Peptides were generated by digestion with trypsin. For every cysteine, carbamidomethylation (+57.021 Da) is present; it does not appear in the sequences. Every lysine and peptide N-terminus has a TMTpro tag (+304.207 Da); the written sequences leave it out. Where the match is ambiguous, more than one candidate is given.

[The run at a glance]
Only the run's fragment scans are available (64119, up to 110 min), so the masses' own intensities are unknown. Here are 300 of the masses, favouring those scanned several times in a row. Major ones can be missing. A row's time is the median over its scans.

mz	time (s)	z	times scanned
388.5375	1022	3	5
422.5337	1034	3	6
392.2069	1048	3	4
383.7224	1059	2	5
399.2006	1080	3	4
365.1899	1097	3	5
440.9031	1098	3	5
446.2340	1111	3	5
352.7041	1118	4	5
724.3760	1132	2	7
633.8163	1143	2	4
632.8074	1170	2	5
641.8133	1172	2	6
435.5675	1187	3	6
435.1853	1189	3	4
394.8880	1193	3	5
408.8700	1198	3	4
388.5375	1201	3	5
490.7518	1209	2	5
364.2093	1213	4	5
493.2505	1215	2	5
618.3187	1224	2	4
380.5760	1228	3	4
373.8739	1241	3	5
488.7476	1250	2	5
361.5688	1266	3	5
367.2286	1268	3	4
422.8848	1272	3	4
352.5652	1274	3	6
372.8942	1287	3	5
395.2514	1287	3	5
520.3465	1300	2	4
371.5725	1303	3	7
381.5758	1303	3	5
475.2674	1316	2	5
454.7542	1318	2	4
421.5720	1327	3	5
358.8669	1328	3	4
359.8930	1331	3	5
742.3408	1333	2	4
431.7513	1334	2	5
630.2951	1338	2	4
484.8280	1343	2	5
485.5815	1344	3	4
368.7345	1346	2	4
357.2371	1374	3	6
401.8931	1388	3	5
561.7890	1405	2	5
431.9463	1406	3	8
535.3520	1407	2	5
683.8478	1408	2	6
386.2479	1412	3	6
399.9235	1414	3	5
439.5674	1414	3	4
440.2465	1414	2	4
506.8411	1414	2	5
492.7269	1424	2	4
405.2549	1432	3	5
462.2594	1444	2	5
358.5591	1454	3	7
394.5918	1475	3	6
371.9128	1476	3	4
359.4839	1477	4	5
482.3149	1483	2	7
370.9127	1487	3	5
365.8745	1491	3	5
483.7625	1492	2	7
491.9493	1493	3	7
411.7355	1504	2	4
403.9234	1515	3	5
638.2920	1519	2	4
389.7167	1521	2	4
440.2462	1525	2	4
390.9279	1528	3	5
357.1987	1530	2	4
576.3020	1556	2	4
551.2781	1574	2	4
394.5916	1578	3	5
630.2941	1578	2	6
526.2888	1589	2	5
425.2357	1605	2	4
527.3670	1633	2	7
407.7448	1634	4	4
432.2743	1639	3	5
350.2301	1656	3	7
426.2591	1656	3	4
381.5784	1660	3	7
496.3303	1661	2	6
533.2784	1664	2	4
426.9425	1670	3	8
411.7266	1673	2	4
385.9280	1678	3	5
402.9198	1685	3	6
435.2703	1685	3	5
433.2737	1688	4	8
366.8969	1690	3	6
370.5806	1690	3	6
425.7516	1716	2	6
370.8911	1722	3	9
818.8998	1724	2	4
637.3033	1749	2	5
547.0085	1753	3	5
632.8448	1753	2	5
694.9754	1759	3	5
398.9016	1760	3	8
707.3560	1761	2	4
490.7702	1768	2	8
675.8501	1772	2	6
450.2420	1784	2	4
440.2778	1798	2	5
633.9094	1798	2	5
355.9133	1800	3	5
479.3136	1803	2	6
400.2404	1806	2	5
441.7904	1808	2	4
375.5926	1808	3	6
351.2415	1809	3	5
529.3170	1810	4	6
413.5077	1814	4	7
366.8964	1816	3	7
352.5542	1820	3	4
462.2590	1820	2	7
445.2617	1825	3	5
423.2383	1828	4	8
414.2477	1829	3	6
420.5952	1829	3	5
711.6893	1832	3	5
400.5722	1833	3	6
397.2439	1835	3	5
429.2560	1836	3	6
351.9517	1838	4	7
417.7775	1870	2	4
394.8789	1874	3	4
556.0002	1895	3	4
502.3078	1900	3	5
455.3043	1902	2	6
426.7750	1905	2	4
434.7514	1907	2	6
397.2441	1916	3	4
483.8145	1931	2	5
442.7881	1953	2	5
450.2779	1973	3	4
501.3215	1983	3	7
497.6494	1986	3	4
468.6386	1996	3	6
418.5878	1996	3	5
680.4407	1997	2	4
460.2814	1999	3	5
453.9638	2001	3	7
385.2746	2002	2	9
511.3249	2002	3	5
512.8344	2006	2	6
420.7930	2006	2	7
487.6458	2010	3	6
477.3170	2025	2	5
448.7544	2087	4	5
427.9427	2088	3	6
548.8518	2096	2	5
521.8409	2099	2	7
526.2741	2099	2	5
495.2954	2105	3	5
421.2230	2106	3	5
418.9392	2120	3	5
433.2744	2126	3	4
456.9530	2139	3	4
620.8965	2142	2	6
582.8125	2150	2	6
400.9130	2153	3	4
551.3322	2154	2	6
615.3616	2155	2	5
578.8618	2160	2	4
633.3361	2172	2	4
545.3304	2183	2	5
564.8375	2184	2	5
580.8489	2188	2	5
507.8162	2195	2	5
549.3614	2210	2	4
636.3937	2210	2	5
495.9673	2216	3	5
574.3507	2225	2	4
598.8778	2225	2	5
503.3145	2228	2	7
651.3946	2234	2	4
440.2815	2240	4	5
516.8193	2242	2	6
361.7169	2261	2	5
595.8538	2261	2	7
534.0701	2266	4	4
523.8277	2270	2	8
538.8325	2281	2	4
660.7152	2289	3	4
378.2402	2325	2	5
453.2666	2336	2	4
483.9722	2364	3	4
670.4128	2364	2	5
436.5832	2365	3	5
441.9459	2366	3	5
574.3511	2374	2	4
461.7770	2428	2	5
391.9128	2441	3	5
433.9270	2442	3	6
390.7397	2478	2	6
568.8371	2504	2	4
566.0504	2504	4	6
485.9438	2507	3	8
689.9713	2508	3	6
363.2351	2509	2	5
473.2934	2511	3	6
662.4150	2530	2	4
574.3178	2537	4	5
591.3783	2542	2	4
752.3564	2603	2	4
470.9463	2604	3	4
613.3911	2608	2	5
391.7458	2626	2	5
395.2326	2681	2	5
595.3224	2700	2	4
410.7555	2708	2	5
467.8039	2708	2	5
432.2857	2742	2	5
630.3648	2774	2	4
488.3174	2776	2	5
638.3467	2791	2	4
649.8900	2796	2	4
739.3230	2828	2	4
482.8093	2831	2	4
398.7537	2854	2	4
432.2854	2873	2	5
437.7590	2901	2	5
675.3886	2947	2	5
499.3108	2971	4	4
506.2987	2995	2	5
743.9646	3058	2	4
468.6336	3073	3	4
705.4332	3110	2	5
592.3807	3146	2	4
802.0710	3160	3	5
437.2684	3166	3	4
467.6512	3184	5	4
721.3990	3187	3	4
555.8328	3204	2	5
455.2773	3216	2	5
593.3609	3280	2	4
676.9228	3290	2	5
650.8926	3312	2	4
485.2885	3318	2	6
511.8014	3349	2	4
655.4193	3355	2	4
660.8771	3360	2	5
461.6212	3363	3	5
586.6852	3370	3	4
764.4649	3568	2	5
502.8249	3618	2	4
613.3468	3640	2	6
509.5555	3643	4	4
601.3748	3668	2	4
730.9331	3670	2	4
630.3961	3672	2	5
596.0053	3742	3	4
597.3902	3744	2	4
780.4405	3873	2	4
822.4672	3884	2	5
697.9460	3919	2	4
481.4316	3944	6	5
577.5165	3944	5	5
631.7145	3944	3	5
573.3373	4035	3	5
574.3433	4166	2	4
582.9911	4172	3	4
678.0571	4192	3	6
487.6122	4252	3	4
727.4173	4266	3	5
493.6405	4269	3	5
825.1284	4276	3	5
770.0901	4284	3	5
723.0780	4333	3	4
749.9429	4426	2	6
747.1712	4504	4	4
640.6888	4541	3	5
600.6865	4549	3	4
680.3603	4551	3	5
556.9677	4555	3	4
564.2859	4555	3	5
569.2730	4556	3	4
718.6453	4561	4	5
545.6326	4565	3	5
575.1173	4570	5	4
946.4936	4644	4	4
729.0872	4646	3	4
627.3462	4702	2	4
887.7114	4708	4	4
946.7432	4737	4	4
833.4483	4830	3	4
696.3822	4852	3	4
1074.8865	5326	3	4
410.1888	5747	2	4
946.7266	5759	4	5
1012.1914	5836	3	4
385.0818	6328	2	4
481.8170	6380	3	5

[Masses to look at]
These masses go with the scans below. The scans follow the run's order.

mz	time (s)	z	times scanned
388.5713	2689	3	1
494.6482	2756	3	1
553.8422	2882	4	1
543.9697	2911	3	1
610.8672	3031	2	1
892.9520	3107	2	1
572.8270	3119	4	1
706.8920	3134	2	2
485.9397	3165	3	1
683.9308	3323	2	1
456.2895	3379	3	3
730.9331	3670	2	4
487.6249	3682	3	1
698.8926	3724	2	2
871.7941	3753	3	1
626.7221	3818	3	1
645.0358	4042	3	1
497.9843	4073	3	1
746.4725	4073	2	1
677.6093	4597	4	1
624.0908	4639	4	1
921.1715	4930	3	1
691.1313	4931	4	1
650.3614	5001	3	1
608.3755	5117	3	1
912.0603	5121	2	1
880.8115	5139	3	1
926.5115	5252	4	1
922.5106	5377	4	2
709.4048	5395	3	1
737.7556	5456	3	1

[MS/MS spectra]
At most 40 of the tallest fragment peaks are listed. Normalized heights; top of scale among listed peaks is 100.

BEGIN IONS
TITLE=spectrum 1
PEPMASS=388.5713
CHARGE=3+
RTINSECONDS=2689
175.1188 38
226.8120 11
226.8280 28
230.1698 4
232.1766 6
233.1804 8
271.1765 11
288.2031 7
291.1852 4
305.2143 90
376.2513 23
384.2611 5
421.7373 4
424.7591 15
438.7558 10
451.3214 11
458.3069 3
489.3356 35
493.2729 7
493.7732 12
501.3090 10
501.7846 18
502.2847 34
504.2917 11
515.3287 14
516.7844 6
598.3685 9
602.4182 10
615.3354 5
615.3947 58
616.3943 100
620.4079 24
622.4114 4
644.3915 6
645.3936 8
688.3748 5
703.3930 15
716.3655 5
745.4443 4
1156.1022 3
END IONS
Peptide: RGMGGLIR
Confidence: almost certain
What each peak is: 175.1188 y1, 271.1765 y2-NH3, 288.2031 y2, 305.2143 cleaved tag, 384.2611 y3-NH3, 438.7558 b6 2+, 458.3069 y4, 501.3090 b2-NH3, 515.3287 y5, 703.3930 y7

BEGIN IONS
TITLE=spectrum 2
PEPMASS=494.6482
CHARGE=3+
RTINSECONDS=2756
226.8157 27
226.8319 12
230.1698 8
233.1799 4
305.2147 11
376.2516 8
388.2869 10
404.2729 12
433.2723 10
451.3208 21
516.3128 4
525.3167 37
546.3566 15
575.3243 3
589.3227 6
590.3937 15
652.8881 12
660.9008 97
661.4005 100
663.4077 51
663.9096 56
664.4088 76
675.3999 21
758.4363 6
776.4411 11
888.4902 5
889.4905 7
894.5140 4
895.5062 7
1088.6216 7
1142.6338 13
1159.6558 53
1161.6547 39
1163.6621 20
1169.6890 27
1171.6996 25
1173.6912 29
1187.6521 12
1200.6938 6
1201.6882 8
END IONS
Peptide: AGLETVRK
Confidence: highly likely
What each peak is: 305.2147 cleaved tag, 376.2516 b1, 404.2729 y4 2+, 433.2723 b2, 451.3208 y1, 516.3128 b7 2+, 546.3566 b3, 590.3937 y2-NH3, 675.3999 b4, 758.4363 b5-H2O, 776.4411 b5

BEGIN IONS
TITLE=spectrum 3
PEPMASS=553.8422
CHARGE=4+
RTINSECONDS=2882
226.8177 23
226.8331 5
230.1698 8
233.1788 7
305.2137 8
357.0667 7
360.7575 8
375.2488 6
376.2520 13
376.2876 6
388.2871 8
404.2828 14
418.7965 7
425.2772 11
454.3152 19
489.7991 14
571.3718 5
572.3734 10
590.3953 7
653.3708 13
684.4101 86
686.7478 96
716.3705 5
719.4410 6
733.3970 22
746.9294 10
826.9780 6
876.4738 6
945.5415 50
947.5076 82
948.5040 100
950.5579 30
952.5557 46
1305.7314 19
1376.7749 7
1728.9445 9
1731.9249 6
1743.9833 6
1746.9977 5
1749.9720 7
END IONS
Peptide: VKAPTEEEIKR
Confidence: almost certain
What each peak is: 305.2137 cleaved tag, 360.7575 y3 2+, 376.2876 a1, 404.2828 b1, 418.7965 b2 2+, 425.2772 y4 2+, 454.3152 b3 2+, 489.7991 y5 2+, 590.3953 y2-NH3, 653.3708 y8 2+, 746.9294 b8 2+, 1305.7314 y8, 1376.7749 y9

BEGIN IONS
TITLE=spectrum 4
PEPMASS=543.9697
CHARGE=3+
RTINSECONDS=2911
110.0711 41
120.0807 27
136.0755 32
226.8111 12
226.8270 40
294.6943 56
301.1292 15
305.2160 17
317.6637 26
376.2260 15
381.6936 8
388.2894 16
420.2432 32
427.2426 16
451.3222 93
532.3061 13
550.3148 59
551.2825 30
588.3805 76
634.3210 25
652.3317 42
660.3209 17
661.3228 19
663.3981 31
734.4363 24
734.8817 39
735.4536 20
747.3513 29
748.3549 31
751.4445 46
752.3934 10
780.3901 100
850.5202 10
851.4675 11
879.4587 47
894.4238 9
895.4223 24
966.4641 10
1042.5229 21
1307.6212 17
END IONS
Peptide: DMTQVYHK
Confidence: almost certain
What each peak is: 110.0711 imm H, 136.0755 imm Y, 294.6943 y2 2+, 301.1292 int. YH, 305.2160 cleaved tag, 376.2260 y3 2+, 420.2432 b1, 451.3222 y1, 551.2825 b2, 588.3805 y2, 634.3210 b3-H2O, 652.3317 b3, 751.4445 y3, 752.3934 a4, 780.3901 b4, 850.5202 y4, 851.4675 a5, 879.4587 b5, 1042.5229 b6
Likely interfering peptide: SGTIAFSGAYHGR (3+), giving 550.3148 b3, 660.3209 y6, 663.3981 b4, 734.4363 b5, 747.3513 y7, 894.4238 y8

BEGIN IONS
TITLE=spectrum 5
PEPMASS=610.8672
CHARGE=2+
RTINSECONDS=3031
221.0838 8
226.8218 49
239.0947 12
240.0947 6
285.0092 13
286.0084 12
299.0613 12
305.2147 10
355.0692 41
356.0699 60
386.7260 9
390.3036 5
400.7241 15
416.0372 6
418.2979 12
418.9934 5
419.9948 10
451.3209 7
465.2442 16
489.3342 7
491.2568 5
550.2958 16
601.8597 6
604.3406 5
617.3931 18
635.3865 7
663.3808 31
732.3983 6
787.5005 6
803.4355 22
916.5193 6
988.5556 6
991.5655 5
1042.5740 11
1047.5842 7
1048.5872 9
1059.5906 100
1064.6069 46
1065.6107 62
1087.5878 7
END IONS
Peptide: IAQLGSTAR
Confidence: highly likely
What each peak is: 305.2147 cleaved tag, 390.3036 a1, 418.2979 b1, 489.3342 b2, 491.2568 y5, 601.8597 parent-H2O 2+, 604.3406 y6, 617.3931 b3, 732.3983 y7, 787.5005 b5, 803.4355 y8

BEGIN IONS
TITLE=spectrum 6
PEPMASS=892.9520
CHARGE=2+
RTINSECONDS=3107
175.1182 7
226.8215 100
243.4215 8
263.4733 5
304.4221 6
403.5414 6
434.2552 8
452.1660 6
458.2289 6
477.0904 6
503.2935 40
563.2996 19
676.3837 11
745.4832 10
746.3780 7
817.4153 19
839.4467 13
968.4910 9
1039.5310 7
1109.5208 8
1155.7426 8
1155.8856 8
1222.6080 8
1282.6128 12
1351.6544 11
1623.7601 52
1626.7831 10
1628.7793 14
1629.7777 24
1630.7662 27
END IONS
Peptide: EEIYEAAGDQTVR
Confidence: almost certain
What each peak is: 175.1182 y1, 434.2552 b1, 503.2935 y4, 563.2996 b2, 676.3837 b3, 746.3780 y7, 817.4153 y8, 839.4467 b4, 968.4910 b5, 1039.5310 b6, 1109.5208 y10, 1222.6080 y11, 1282.6128 b9, 1351.6544 y12

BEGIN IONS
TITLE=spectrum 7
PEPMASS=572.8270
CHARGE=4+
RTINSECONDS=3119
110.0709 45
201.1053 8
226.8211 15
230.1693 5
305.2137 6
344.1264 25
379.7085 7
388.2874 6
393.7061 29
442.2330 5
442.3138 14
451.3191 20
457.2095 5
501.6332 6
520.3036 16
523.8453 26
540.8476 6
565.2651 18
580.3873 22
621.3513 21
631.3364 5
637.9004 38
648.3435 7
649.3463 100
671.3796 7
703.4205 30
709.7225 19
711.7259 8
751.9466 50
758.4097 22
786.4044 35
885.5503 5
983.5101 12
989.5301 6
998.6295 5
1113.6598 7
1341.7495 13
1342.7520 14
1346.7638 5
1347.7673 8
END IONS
Peptide: GGTEHPMDLYKK
Confidence: almost certain
What each peak is: 110.0709 imm H, 305.2137 cleaved tag, 344.1264 int. PMD, 393.7061 b5 2+, 442.2330 b6 2+, 442.3138 y2 2+, 451.3191 y1, 457.2095 int. PMDL, 501.6332 y7 3+, 520.3036 b3, 523.8453 y3 2+, 565.2651 b8 2+, 580.3873 y4 2+, 621.3513 a4, 631.3364 b4-H2O, 637.9004 y5 2+, 649.3463 b4, 703.4205 y6 2+, 751.9466 y7 2+, 758.4097 a5, 786.4044 b5

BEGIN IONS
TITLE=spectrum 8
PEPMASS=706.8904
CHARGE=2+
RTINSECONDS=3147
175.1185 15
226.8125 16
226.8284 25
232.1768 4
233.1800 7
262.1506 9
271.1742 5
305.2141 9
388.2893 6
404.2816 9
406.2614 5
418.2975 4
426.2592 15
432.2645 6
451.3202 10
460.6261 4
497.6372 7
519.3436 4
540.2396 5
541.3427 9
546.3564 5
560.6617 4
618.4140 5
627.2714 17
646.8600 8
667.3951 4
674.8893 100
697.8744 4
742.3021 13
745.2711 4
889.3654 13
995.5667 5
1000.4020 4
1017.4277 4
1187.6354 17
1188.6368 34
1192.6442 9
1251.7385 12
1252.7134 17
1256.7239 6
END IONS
Peptide: TLVSSAM(ox)IDR
Confidence: highly likely
What each peak is: 175.1185 y1, 305.2141 cleaved tag, 406.2614 b1, 519.3436 b2, 618.4140 b3, 674.8893 parent-CH4SO 2+, 697.8744 parent-H2O 2+

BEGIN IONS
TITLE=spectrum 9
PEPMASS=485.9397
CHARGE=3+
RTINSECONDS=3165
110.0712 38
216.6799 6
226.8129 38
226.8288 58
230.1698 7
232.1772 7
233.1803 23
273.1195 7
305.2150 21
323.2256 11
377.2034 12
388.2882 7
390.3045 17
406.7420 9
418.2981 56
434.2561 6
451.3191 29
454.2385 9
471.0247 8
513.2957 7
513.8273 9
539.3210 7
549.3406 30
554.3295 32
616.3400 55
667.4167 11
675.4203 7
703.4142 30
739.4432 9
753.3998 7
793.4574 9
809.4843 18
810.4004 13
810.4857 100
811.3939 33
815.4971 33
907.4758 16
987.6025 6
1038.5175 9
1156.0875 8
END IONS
Peptide: IMPGHGGVLDR
Confidence: highly likely
What each peak is: 110.0712 imm H, 273.1195 y2-NH3, 305.2150 cleaved tag, 377.2034 y7 2+, 390.3045 a1, 418.2981 b1, 454.2385 y9 2+, 549.3406 b2, 616.3400 y6, 675.4203 a4, 703.4142 b4, 753.3998 y7, 907.4758 y9, 1038.5175 y10

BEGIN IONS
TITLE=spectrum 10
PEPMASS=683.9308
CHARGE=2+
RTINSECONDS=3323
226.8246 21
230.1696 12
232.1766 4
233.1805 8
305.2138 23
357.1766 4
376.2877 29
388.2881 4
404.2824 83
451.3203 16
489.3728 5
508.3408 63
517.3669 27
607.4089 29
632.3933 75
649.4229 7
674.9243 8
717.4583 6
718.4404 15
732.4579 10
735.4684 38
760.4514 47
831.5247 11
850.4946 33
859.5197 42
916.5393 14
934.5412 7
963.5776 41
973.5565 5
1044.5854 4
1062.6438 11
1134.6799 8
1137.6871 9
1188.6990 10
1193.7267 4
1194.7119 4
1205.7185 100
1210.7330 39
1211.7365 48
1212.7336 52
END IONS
Peptide: VIDQVGK
Confidence: almost certain
What each peak is: 305.2138 cleaved tag, 357.1766 int. IDQ, 376.2877 a1, 404.2824 b1, 451.3203 y1, 489.3728 a2, 508.3408 y2, 517.3669 b2, 607.4089 y3, 632.3933 b3, 674.9243 parent-H2O 2+, 717.4583 y4-H2O, 718.4404 y4-NH3, 732.4579 a4, 735.4684 y4, 760.4514 b4, 831.5247 a5, 850.4946 y5, 859.5197 b5, 916.5393 b6, 963.5776 y6

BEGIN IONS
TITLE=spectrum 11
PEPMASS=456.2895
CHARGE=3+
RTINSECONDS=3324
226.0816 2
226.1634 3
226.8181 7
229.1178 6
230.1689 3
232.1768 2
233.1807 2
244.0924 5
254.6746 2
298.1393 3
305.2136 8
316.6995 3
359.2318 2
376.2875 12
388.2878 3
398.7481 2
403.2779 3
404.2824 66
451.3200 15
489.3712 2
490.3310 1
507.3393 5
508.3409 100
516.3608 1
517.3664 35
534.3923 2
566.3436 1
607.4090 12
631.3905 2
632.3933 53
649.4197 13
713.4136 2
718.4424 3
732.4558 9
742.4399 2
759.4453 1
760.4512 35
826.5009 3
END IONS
Same neutral mass as scan 10, in a different charge state and at about the same time. The peaks in common include scan 10's b1, b2, b3, b4, y1, y2 and y3.
Peptide: VIDQVGK
Confidence: almost certain
What each peak is: 226.1634 y1 2+, 229.1178 int. ID, 244.0924 int. DQ, 254.6746 y2 2+, 305.2136 cleaved tag, 376.2875 a1, 404.2824 b1, 451.3200 y1, 489.3712 a2, 490.3310 y2-H2O, 508.3409 y2, 517.3664 b2, 607.4090 y3, 632.3933 b3, 718.4424 y4-NH3, 732.4558 a4, 742.4399 b4-H2O, 760.4512 b4

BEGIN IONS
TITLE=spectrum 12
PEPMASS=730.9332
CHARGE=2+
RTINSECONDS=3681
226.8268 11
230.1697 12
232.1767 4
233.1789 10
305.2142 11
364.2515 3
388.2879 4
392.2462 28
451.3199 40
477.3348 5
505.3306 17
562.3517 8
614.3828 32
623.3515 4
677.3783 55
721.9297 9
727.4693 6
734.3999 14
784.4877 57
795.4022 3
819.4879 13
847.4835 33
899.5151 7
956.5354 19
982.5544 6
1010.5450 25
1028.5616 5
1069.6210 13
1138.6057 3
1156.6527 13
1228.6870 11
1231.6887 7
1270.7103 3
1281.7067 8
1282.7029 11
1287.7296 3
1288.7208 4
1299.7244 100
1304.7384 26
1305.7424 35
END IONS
Peptide: SLGDGLYK
Confidence: almost certain
What each peak is: 305.2142 cleaved tag, 364.2515 a1, 392.2462 b1, 451.3199 y1, 477.3348 a2, 505.3306 b2, 562.3517 b3, 614.3828 y2, 677.3783 b4, 721.9297 parent-H2O 2+, 727.4693 y3, 734.3999 b5, 784.4877 y4, 819.4879 a6, 847.4835 b6, 899.5151 y5, 956.5354 y6, 982.5544 a7, 1010.5450 b7, 1069.6210 y7

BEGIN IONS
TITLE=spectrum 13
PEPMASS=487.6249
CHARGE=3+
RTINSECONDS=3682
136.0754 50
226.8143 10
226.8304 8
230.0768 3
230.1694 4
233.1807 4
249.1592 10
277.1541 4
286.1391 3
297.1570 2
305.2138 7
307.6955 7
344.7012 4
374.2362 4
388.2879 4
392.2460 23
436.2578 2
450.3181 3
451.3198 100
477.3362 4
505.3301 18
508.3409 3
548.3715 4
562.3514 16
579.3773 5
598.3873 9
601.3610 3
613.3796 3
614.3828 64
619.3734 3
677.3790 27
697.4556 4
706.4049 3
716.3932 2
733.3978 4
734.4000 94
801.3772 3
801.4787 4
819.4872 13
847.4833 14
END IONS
The same neutral mass as scan 12, in a different charge state and at about the same time. Shared peaks include that scan's b1, b2, b3, b4, b5, b6, y1 and y2.
Peptide: SLGDGLYK
Confidence: almost certain
What each peak is: 136.0754 imm Y, 230.0768 int. GDG, 249.1592 int. LY-CO, 277.1541 int. LY, 286.1391 int. LGD, 305.2138 cleaved tag, 307.6955 y2 2+, 392.2460 b1, 451.3198 y1, 477.3362 a2, 505.3301 b2, 562.3514 b3, 614.3828 y2, 677.3790 b4, 706.4049 a5, 716.3932 b5-H2O, 734.4000 b5, 819.4872 a6, 847.4833 b6

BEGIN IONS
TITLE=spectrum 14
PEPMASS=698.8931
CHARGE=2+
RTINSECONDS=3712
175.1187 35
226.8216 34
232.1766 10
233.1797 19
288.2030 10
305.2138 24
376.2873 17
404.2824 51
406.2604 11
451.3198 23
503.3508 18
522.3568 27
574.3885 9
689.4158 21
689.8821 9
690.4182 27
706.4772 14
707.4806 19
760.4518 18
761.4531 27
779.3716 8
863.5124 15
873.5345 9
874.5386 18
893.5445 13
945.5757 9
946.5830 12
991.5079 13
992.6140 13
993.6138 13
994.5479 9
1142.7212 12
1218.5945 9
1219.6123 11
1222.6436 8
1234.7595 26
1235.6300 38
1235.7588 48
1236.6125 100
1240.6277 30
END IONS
Peptide: TLVSSAMIDR
Confidence: highly likely
What each peak is: 175.1187 y1, 305.2138 cleaved tag, 406.2604 b1, 689.8821 parent-H2O 2+, 779.3716 y7, 863.5124 b6, 991.5079 y9, 994.5479 b7, 1222.6436 b9
Likely interfering peptide: VVADAIAK (2+), giving 451.3198 y1, 503.3508 b2, 522.3568 y2, 574.3885 b3, 689.4158 b4, 706.4772 y4, 760.4518 b5, 873.5345 b6

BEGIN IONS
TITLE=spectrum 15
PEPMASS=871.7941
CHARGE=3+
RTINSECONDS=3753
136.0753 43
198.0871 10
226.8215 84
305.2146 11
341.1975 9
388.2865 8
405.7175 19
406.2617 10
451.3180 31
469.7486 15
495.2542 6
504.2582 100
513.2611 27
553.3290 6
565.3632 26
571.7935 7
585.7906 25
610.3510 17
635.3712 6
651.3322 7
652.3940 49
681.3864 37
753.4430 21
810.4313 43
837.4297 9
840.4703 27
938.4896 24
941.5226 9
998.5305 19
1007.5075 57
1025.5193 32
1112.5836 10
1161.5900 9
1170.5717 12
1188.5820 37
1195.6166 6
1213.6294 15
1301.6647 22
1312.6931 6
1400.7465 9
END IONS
Peptide: TFGAEQSYIVTNGTSTSNK
Confidence: almost certain
What each peak is: 136.0753 imm Y, 305.2146 cleaved tag, 406.2617 b1, 451.3180 y1, 553.3290 b2, 565.3632 y2, 610.3510 b3, 635.3712 y3-NH3, 652.3940 y3, 681.3864 b4, 753.4430 y4, 810.4313 b5, 840.4703 y5, 938.4896 b6, 941.5226 y6, 998.5305 y7, 1007.5075 b7-H2O, 1025.5193 b7, 1112.5836 y8, 1170.5717 b8-H2O, 1188.5820 b8, 1195.6166 y9-H2O, 1213.6294 y9, 1301.6647 b9, 1312.6931 y10, 1400.7465 b10

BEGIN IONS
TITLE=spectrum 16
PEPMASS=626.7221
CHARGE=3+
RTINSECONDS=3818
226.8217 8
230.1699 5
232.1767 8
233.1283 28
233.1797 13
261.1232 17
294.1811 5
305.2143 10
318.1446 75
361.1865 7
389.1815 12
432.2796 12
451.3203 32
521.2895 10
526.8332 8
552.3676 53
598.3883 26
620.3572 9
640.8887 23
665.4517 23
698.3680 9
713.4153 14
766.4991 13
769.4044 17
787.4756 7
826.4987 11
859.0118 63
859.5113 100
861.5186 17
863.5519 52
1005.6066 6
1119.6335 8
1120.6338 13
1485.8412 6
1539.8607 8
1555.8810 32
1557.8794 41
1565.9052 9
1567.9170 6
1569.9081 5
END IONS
Peptide: SEVKIDFK
Confidence: almost certain
What each peak is: 305.2143 cleaved tag, 451.3203 y1, 521.2895 b2, 526.8332 b4 2+, 598.3883 y2, 620.3572 b3, 640.8887 b6 2+, 713.4153 y3, 826.4987 y4

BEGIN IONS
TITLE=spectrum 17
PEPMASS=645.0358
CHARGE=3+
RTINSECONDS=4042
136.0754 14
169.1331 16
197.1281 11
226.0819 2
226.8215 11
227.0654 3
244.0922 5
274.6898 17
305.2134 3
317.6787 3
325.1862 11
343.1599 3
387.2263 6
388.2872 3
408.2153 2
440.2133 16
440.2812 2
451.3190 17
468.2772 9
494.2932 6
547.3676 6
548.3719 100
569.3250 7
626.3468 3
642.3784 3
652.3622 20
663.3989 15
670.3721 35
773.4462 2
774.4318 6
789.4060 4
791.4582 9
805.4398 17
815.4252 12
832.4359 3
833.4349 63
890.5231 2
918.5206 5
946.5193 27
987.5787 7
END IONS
Peptide: YTTYIPVQDPK
Confidence: almost certain
What each peak is: 136.0754 imm Y, 169.1331 int. PV-CO, 197.1281 int. PV, 244.0922 int. QD, 274.6898 y2 2+, 305.2134 cleaved tag, 325.1862 int. PVQ, 343.1599 int. VQD, 387.2263 y4-H2O 2+, 440.2133 int. PVQD, 440.2812 a1, 451.3190 y1, 468.2772 b1, 494.2932 y6 2+, 548.3719 y2, 569.3250 b2, 642.3784 a3, 652.3622 b3-H2O, 663.3989 y3, 670.3721 b3, 773.4462 y4-H2O, 774.4318 y4-NH3, 791.4582 y4, 805.4398 a4, 815.4252 b4-H2O, 833.4349 b4, 890.5231 y5, 918.5206 a5, 946.5193 b5, 987.5787 y6

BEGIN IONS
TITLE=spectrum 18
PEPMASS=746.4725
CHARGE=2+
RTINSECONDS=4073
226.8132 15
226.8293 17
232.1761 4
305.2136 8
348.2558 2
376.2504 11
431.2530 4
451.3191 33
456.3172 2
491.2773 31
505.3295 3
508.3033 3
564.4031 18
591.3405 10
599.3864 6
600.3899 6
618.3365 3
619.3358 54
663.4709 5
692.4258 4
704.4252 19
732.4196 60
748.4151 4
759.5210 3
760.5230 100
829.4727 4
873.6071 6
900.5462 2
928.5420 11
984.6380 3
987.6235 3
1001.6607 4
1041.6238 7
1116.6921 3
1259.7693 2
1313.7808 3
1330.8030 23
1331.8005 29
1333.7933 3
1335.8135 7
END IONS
Peptide: ADQIPVLK
Confidence: almost certain
What each peak is: 305.2136 cleaved tag, 348.2558 a1, 376.2504 b1, 451.3191 y1, 491.2773 b2, 564.4031 y2, 591.3405 a3, 619.3358 b3, 663.4709 y3, 704.4252 a4, 732.4196 b4, 760.5230 y4, 829.4727 b5, 873.6071 y5, 900.5462 a6, 928.5420 b6, 984.6380 y6-NH3, 1001.6607 y6, 1041.6238 b7, 1116.6921 y7

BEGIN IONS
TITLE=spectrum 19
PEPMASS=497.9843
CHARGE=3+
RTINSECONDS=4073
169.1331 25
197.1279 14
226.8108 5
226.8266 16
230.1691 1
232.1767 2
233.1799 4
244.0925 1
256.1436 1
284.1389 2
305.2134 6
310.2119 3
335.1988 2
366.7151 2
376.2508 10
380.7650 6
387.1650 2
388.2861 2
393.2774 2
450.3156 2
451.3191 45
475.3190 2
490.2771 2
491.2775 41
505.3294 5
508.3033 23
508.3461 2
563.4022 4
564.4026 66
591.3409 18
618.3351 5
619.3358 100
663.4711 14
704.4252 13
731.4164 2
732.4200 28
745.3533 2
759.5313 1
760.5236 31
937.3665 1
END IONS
Same neutral mass as scan 18, at another charge and at about the same time. Recurring here: scan 18's b1, b2, b3, b4, y1, y2, y3 and y4.
Peptide: ADQIPVLK
Confidence: almost certain
What each peak is: 169.1331 int. PV-CO, 197.1279 int. PV, 244.0925 int. DQ, 305.2134 cleaved tag, 310.2119 int. IPV, 376.2508 b1, 380.7650 y4 2+, 451.3191 y1, 491.2775 b2, 564.4026 y2, 591.3409 a3, 619.3358 b3, 663.4711 y3, 704.4252 a4, 732.4200 b4, 760.5236 y4

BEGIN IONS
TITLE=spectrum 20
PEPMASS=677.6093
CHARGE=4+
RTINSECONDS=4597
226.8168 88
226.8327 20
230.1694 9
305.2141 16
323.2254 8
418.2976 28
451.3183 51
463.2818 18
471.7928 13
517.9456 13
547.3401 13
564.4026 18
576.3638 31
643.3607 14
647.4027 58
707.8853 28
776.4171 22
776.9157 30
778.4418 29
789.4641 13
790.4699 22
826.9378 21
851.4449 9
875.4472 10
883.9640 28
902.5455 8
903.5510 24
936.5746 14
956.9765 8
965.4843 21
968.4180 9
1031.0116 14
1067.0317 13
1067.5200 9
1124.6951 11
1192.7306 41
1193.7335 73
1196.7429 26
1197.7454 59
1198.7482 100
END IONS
Peptide: ASLAMYNTHEEVDRLVTGLQR
Confidence: almost certain
What each peak is: 305.2141 cleaved tag, 463.2818 b2, 471.7928 y8 2+, 517.9456 y13 3+, 576.3638 b3, 643.3607 y11 2+, 647.4027 b4, 707.8853 y12 2+, 776.4171 y13 2+, 776.9157 y13 2+ iso1, 778.4418 b5, 826.9378 y14 2+, 875.4472 y15-NH3 2+, 883.9640 y15 2+, 956.9765 y16-NH3 2+, 965.4843 y16 2+, 1031.0116 y17 2+

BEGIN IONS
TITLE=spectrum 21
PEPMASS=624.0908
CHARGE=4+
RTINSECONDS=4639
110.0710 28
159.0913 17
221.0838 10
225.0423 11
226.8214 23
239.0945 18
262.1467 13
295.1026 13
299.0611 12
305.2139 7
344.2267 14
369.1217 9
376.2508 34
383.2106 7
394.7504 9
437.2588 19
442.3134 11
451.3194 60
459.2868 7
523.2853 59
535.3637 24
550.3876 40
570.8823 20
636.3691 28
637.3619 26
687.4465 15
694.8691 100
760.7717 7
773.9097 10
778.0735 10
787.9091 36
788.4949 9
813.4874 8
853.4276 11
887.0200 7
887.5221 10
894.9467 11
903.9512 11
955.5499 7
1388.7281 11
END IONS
Peptide: SRPLDAITDDWMTHVK
Confidence: almost certain
What each peak is: 110.0710 imm H, 159.0913 imm W, 305.2139 cleaved tag, 344.2267 y3 2+, 394.7504 y4 2+, 437.2588 b5 2+, 451.3194 y1, 550.3876 y2, 637.3619 b9 2+, 687.4465 y3, 694.8691 b10 2+, 787.9091 b11 2+, 788.4949 y4, 853.4276 b12 2+, 894.9467 b13-H2O 2+, 903.9512 b13 2+, 1388.7281 b10

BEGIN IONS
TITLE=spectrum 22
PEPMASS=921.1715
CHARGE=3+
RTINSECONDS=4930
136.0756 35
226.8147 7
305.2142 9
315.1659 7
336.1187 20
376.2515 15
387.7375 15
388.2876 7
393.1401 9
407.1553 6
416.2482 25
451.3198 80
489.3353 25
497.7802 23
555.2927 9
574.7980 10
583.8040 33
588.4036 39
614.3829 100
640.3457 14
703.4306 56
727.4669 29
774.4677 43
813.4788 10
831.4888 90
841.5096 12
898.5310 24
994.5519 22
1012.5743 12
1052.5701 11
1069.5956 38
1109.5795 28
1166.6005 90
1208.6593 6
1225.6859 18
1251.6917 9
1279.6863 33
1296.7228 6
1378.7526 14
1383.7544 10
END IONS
Peptide: ALVDAGYDGIVSAGVGNGNLYK
Confidence: almost certain
What each peak is: 136.0756 imm Y, 305.2142 cleaved tag, 315.1659 int. VSAG, 336.1187 int. GYD, 376.2515 b1, 393.1401 int. GYDG, 407.1553 int. DAGY, 451.3198 y1, 489.3353 b2, 588.4036 b3, 614.3829 y2, 640.3457 y10-NH3 2+, 703.4306 b4, 727.4669 y3, 774.4677 b5, 813.4788 b6-H2O, 831.4888 b6, 841.5096 y4, 898.5310 y5, 994.5519 b7, 1012.5743 y6, 1052.5701 y7-NH3, 1069.5956 y7, 1109.5795 b8, 1166.6005 b9, 1208.6593 y9-NH3, 1225.6859 y9, 1251.6917 a10, 1279.6863 b10, 1296.7228 y10, 1378.7526 b11, 1383.7544 y11

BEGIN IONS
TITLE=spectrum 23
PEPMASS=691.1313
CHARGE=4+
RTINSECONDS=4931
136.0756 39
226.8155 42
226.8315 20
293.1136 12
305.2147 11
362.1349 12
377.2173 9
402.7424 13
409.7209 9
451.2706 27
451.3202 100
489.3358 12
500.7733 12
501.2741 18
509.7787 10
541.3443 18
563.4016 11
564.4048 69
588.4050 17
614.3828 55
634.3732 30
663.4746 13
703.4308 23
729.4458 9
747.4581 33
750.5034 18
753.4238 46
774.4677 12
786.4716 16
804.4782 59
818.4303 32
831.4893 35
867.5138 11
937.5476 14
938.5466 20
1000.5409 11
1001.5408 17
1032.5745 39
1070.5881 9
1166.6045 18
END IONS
The same neutral mass as scan 22, at another charge and at about the same time. The peaks in common include that scan's b2, b3, b4, b5, b6, b9, y1 and y2.
Peptide: ALVDAGYDGIVSAGVGNGNLYK
Confidence: highly likely
What each peak is: 136.0756 imm Y, 305.2147 cleaved tag, 451.3202 y1, 489.3358 b2, 588.4050 b3, 614.3828 y2, 703.4308 b4, 774.4677 b5, 831.4893 b6, 1166.6045 b9
Likely interfering peptide: TVEIGPMYESVLK (3+), giving 564.4048 y2, 634.3732 b3, 663.4746 y3, 747.4581 b4, 750.5034 y4, 804.4782 b5, 1032.5745 b7

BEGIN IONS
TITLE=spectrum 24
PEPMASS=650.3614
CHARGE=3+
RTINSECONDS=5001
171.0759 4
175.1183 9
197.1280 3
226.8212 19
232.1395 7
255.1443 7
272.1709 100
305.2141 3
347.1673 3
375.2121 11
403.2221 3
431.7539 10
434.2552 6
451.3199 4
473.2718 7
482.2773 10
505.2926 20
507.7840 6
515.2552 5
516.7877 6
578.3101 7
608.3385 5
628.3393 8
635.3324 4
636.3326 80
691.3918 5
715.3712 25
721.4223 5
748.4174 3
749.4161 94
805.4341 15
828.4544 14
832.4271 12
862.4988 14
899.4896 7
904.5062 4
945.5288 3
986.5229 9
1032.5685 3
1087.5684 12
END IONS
Peptide: EAMIITSALSIQDPR
Confidence: almost certain
What each peak is: 175.1183 y1, 255.1443 y2-NH3, 272.1709 y2, 305.2141 cleaved tag, 434.2552 b1, 505.2926 b2, 515.2552 y4, 608.3385 a3, 628.3393 y5, 636.3326 b3, 715.3712 y6, 721.4223 a4, 749.4161 b4, 828.4544 y7, 862.4988 b5, 899.4896 y8, 945.5288 b6-H2O, 986.5229 y9, 1032.5685 b7-H2O, 1087.5684 y10

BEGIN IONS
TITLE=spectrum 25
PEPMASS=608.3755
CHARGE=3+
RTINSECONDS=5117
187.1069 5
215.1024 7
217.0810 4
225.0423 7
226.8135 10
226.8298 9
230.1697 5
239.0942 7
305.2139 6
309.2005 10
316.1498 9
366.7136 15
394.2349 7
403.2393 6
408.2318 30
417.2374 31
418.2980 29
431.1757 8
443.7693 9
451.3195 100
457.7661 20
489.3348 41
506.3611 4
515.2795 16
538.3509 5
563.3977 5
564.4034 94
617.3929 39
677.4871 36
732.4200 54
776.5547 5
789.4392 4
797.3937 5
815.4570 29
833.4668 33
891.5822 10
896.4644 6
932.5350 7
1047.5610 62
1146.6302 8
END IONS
Peptide: LAQDTVDVLLK
Confidence: almost certain
What each peak is: 187.1069 int. VD-CO, 215.1024 int. VD, 217.0810 int. DT, 305.2139 cleaved tag, 316.1498 int. DTV, 418.2980 b1, 431.1757 int. DTVD, 451.3195 y1, 489.3348 b2, 564.4034 y2, 617.3929 b3, 677.4871 y3, 732.4200 b4, 776.5547 y4, 815.4570 b5-H2O, 833.4668 b5, 891.5822 y5, 932.5350 b6, 1047.5610 b7, 1146.6302 b8

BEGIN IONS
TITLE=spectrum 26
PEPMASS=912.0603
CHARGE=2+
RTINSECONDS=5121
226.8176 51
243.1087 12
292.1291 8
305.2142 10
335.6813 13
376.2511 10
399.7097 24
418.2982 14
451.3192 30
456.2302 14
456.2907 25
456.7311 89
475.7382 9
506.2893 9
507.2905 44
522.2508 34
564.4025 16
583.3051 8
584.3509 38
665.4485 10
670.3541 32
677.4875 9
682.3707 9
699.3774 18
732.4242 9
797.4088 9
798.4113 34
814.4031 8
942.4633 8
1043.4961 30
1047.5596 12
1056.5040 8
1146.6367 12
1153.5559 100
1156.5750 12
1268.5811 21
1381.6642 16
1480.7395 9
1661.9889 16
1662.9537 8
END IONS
Same neutral mass as scan 25, in a different charge state and at about the same time. The peaks in common include scan 25's b1, b4, b7, b8, y1, y2 and y3.
Peptide: LAQDTVDVLLK
Confidence: highly likely
What each peak is: 305.2142 cleaved tag, 418.2982 b1, 451.3192 y1, 564.4025 y2, 677.4875 y3, 732.4242 b4, 1047.5596 b7, 1146.6367 b8
Likely interfering peptide: AMYQNMLVVIDPNQDDQPALR (3+), giving 456.2907 y4, 507.2905 b2, 584.3509 y5, 670.3541 b3, 699.3774 y6, 798.4113 b4, 814.4031 y7, 942.4633 y8, 1043.4961 b6, 1056.5040 y9, 1153.5559 y10, 1156.5750 b7, 1268.5811 y11, 1381.6642 y12, 1480.7395 y13

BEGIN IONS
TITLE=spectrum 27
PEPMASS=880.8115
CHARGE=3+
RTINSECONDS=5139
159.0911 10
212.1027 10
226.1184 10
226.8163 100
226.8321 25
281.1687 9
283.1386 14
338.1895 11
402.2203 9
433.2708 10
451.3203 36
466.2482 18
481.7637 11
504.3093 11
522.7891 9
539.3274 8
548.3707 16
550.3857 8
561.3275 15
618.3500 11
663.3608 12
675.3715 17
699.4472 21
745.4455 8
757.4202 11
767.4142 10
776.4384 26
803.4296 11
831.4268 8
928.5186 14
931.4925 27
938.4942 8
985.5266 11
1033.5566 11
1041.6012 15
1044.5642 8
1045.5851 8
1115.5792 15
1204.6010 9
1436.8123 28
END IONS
Peptide: QAGGGQQLCPNALINDGLLQLR
Confidence: almost certain
What each peak is: 283.1386 int. PNA, 433.2708 b1, 504.3093 b2, 561.3275 b3, 618.3500 b4, 675.3715 b5, 699.4472 y6, 803.4296 b6, 928.5186 y8, 931.4925 b7, 1041.6012 y9, 1044.5642 b8, 1204.6010 b9, 1436.8123 y13

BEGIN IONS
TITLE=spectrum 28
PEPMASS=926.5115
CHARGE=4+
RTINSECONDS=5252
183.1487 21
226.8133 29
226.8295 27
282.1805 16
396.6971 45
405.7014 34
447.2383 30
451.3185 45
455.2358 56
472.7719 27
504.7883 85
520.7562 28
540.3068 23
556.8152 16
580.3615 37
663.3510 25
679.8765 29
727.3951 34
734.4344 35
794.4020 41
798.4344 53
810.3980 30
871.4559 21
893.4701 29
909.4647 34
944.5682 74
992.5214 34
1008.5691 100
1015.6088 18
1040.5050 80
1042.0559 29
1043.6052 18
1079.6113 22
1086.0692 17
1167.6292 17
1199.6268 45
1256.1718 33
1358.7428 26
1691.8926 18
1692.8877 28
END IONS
Peptide: AGTEM(ox)VMPGDKIEVSVELIAPIAM(ox)EK
Confidence: highly likely
Close rivals: AGTEMVM(ox)PGDKIEVSVELIAPIAM(ox)EK (less likely)
Localization is not certain.
What each peak is for the leading candidate: 282.1805 int. IAP, 451.3185 y1, 504.7883 y6 2+, 540.3068 y7 2+, 580.3615 y2, 727.3951 y3, 734.4344 y4-CH4SO, 798.4344 y4, 810.3980 b5, 871.4559 b11 2+, 909.4647 b6, 944.5682 y6-CH4SO, 992.5214 b13 2+, 1008.5691 y6, 1015.6088 y7-CH4SO, 1040.5050 b7, 1042.0559 b14 2+, 1079.6113 y7, 1199.6268 b17 2+, 1256.1718 b18 2+

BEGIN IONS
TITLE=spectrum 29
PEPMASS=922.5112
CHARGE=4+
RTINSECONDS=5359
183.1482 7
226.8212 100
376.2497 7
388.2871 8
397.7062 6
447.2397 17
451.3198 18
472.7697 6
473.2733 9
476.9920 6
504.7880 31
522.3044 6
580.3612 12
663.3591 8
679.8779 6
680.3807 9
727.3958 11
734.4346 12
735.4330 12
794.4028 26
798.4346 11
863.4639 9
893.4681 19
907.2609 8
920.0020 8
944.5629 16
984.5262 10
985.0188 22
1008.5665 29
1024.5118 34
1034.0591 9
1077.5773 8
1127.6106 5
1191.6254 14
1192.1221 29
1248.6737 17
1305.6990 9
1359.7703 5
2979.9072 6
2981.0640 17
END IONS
Against scan 28, the neutral mass is about 16.00 Da lighter. The peaks in common include that scan's y1, y2, y3, y4, y6 and y6 2+. Shifted by that mass, divided by the ion's charge: scan 28's b5 to 794.4028, b6 to 893.4681, b7 to 1024.5118, b11 2+ to 863.4639, b13 2+ to 984.5262.
Peptide: AGTEMVMPGDKIEVSVELIAPIAM(ox)EK
Confidence: almost certain
What each peak is: 376.2497 b1, 451.3198 y1, 504.7880 y6 2+, 580.3612 y2, 663.3591 b4, 727.3958 y3, 734.4346 y4-CH4SO, 794.4028 b5, 798.4346 y4, 863.4639 b11 2+, 893.4681 b6, 920.0020 b12 2+, 984.5262 b13 2+, 1008.5665 y6, 1024.5118 b7, 1034.0591 b14 2+, 1077.5773 b15 2+, 1191.6254 b17 2+, 1192.1221 b17 2+ iso1

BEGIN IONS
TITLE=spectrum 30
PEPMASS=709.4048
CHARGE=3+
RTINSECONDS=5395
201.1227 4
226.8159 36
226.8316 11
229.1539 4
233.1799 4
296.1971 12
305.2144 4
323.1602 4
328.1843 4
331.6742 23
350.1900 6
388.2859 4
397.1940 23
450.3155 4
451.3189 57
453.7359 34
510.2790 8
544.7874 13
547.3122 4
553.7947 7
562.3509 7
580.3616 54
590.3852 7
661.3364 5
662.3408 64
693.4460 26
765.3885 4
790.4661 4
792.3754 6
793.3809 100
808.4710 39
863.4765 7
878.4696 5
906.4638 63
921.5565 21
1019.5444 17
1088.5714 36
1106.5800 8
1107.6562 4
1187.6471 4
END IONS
Peptide: NQDMLLSVLDLEK
Confidence: almost certain
What each peak is: 201.1227 int. LS, 305.2144 cleaved tag, 328.1843 int. VLD, 451.3189 y1, 547.3122 b2, 562.3509 y2-H2O, 580.3616 y2, 662.3408 b3, 693.4460 y3, 765.3885 a4, 790.4661 y4-H2O, 793.3809 b4, 808.4710 y4, 878.4696 a5, 906.4638 b5, 921.5565 y5, 1019.5444 b6, 1088.5714 b7-H2O, 1106.5800 b7, 1107.6562 y7, 1187.6471 b8-H2O

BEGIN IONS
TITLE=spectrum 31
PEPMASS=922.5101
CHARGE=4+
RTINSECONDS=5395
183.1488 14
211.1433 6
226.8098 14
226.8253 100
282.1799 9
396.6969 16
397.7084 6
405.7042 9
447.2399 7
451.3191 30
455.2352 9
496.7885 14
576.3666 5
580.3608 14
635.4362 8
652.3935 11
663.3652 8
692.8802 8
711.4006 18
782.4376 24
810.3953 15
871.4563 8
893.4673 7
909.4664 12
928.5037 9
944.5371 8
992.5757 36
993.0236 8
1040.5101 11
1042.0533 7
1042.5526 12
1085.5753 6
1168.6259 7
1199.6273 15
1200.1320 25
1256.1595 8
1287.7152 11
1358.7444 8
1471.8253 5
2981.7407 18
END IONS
The same precursor as scan 29. A modification may sit on another residue here, which would move the fragments between the two sites. Recurring here: that scan's b4, y1 and y2.
Peptide: AGTEM(ox)VMPGDKIEVSVELIAPIAMEK
Confidence: almost certain
What each peak is: 183.1488 int. PI-CO, 211.1433 int. PI, 282.1799 int. IAP, 451.3191 y1, 496.7885 y6 2+, 580.3608 y2, 663.3652 b4, 711.4006 y3, 782.4376 y4, 810.3953 b5, 871.4563 b11 2+, 909.4664 b6, 944.5371 int. PGDKIE, 992.5757 y6, 1040.5101 b7, 1042.0533 b14 2+, 1042.5526 b14 2+ iso1, 1085.5753 b15 2+, 1199.6273 b17 2+, 1200.1320 b17 2+ iso1, 1256.1595 b18 2+

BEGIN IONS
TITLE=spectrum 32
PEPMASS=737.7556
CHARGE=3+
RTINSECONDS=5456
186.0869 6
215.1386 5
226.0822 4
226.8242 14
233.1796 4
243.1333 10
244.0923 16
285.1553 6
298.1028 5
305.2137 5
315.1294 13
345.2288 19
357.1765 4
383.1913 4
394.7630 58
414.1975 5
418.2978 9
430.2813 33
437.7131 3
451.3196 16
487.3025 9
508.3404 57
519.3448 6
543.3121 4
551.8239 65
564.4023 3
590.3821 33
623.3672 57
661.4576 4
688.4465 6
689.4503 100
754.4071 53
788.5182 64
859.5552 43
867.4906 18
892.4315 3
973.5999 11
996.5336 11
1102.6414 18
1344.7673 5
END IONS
Peptide: LTAVVANELEIMDGK
Confidence: almost certain
What each peak is: 186.0869 int. AN, 215.1386 int. EL-CO, 226.0822 int. NE-H2O, 243.1333 int. EL, 244.0923 int. NE, 285.1553 int. VAN, 305.2137 cleaved tag, 315.1294 int. ANE, 357.1765 int. NEL, 414.1975 int. VANE, 418.2978 b1, 451.3196 y1, 508.3404 y2, 519.3448 b2, 590.3821 b3, 623.3672 y3, 661.4576 a4, 689.4503 b4, 754.4071 y4, 788.5182 b5, 859.5552 b6, 867.4906 y5, 973.5999 b7, 996.5336 y6, 1102.6414 b8, 1344.7673 b10

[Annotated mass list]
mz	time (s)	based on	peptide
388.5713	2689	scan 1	RGMGGLIR
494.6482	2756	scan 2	AGLETVRK
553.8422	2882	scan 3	VKAPTEEEIKR
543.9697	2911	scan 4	DMTQVYHK
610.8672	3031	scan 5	IAQLGSTAR
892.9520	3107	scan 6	EEIYEAAGDQTVR
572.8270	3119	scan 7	GGTEHPMDLYKK
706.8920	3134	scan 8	TLVSSAM(ox)IDR
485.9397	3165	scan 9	IMPGHGGVLDR
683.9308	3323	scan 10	VIDQVGK
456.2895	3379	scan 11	VIDQVGK
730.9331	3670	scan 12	SLGDGLYK
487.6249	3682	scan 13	SLGDGLYK
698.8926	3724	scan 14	TLVSSAMIDR
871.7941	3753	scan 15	TFGAEQSYIVTNGTSTSNK
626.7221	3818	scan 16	SEVKIDFK
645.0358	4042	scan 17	YTTYIPVQDPK
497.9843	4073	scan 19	ADQIPVLK
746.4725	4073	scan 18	ADQIPVLK
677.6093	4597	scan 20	ASLAMYNTHEEVDRLVTGLQR
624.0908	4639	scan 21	SRPLDAITDDWMTHVK
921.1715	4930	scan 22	ALVDAGYDGIVSAGVGNGNLYK
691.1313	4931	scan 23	ALVDAGYDGIVSAGVGNGNLYK
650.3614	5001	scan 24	EAMIITSALSIQDPR
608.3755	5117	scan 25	LAQDTVDVLLK
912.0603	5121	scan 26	LAQDTVDVLLK
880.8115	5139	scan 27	QAGGGQQLCPNALINDGLLQLR
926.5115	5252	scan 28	AGTEM(ox)VMPGDKIEVSVELIAPIAM(ox)EK (site uncertain)
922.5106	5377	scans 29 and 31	AGTEMVMPGDKIEVSVELIAPIAM(ox)EK
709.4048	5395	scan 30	NQDMLLSVLDLEK
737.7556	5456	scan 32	LTAVVANELEIMDGK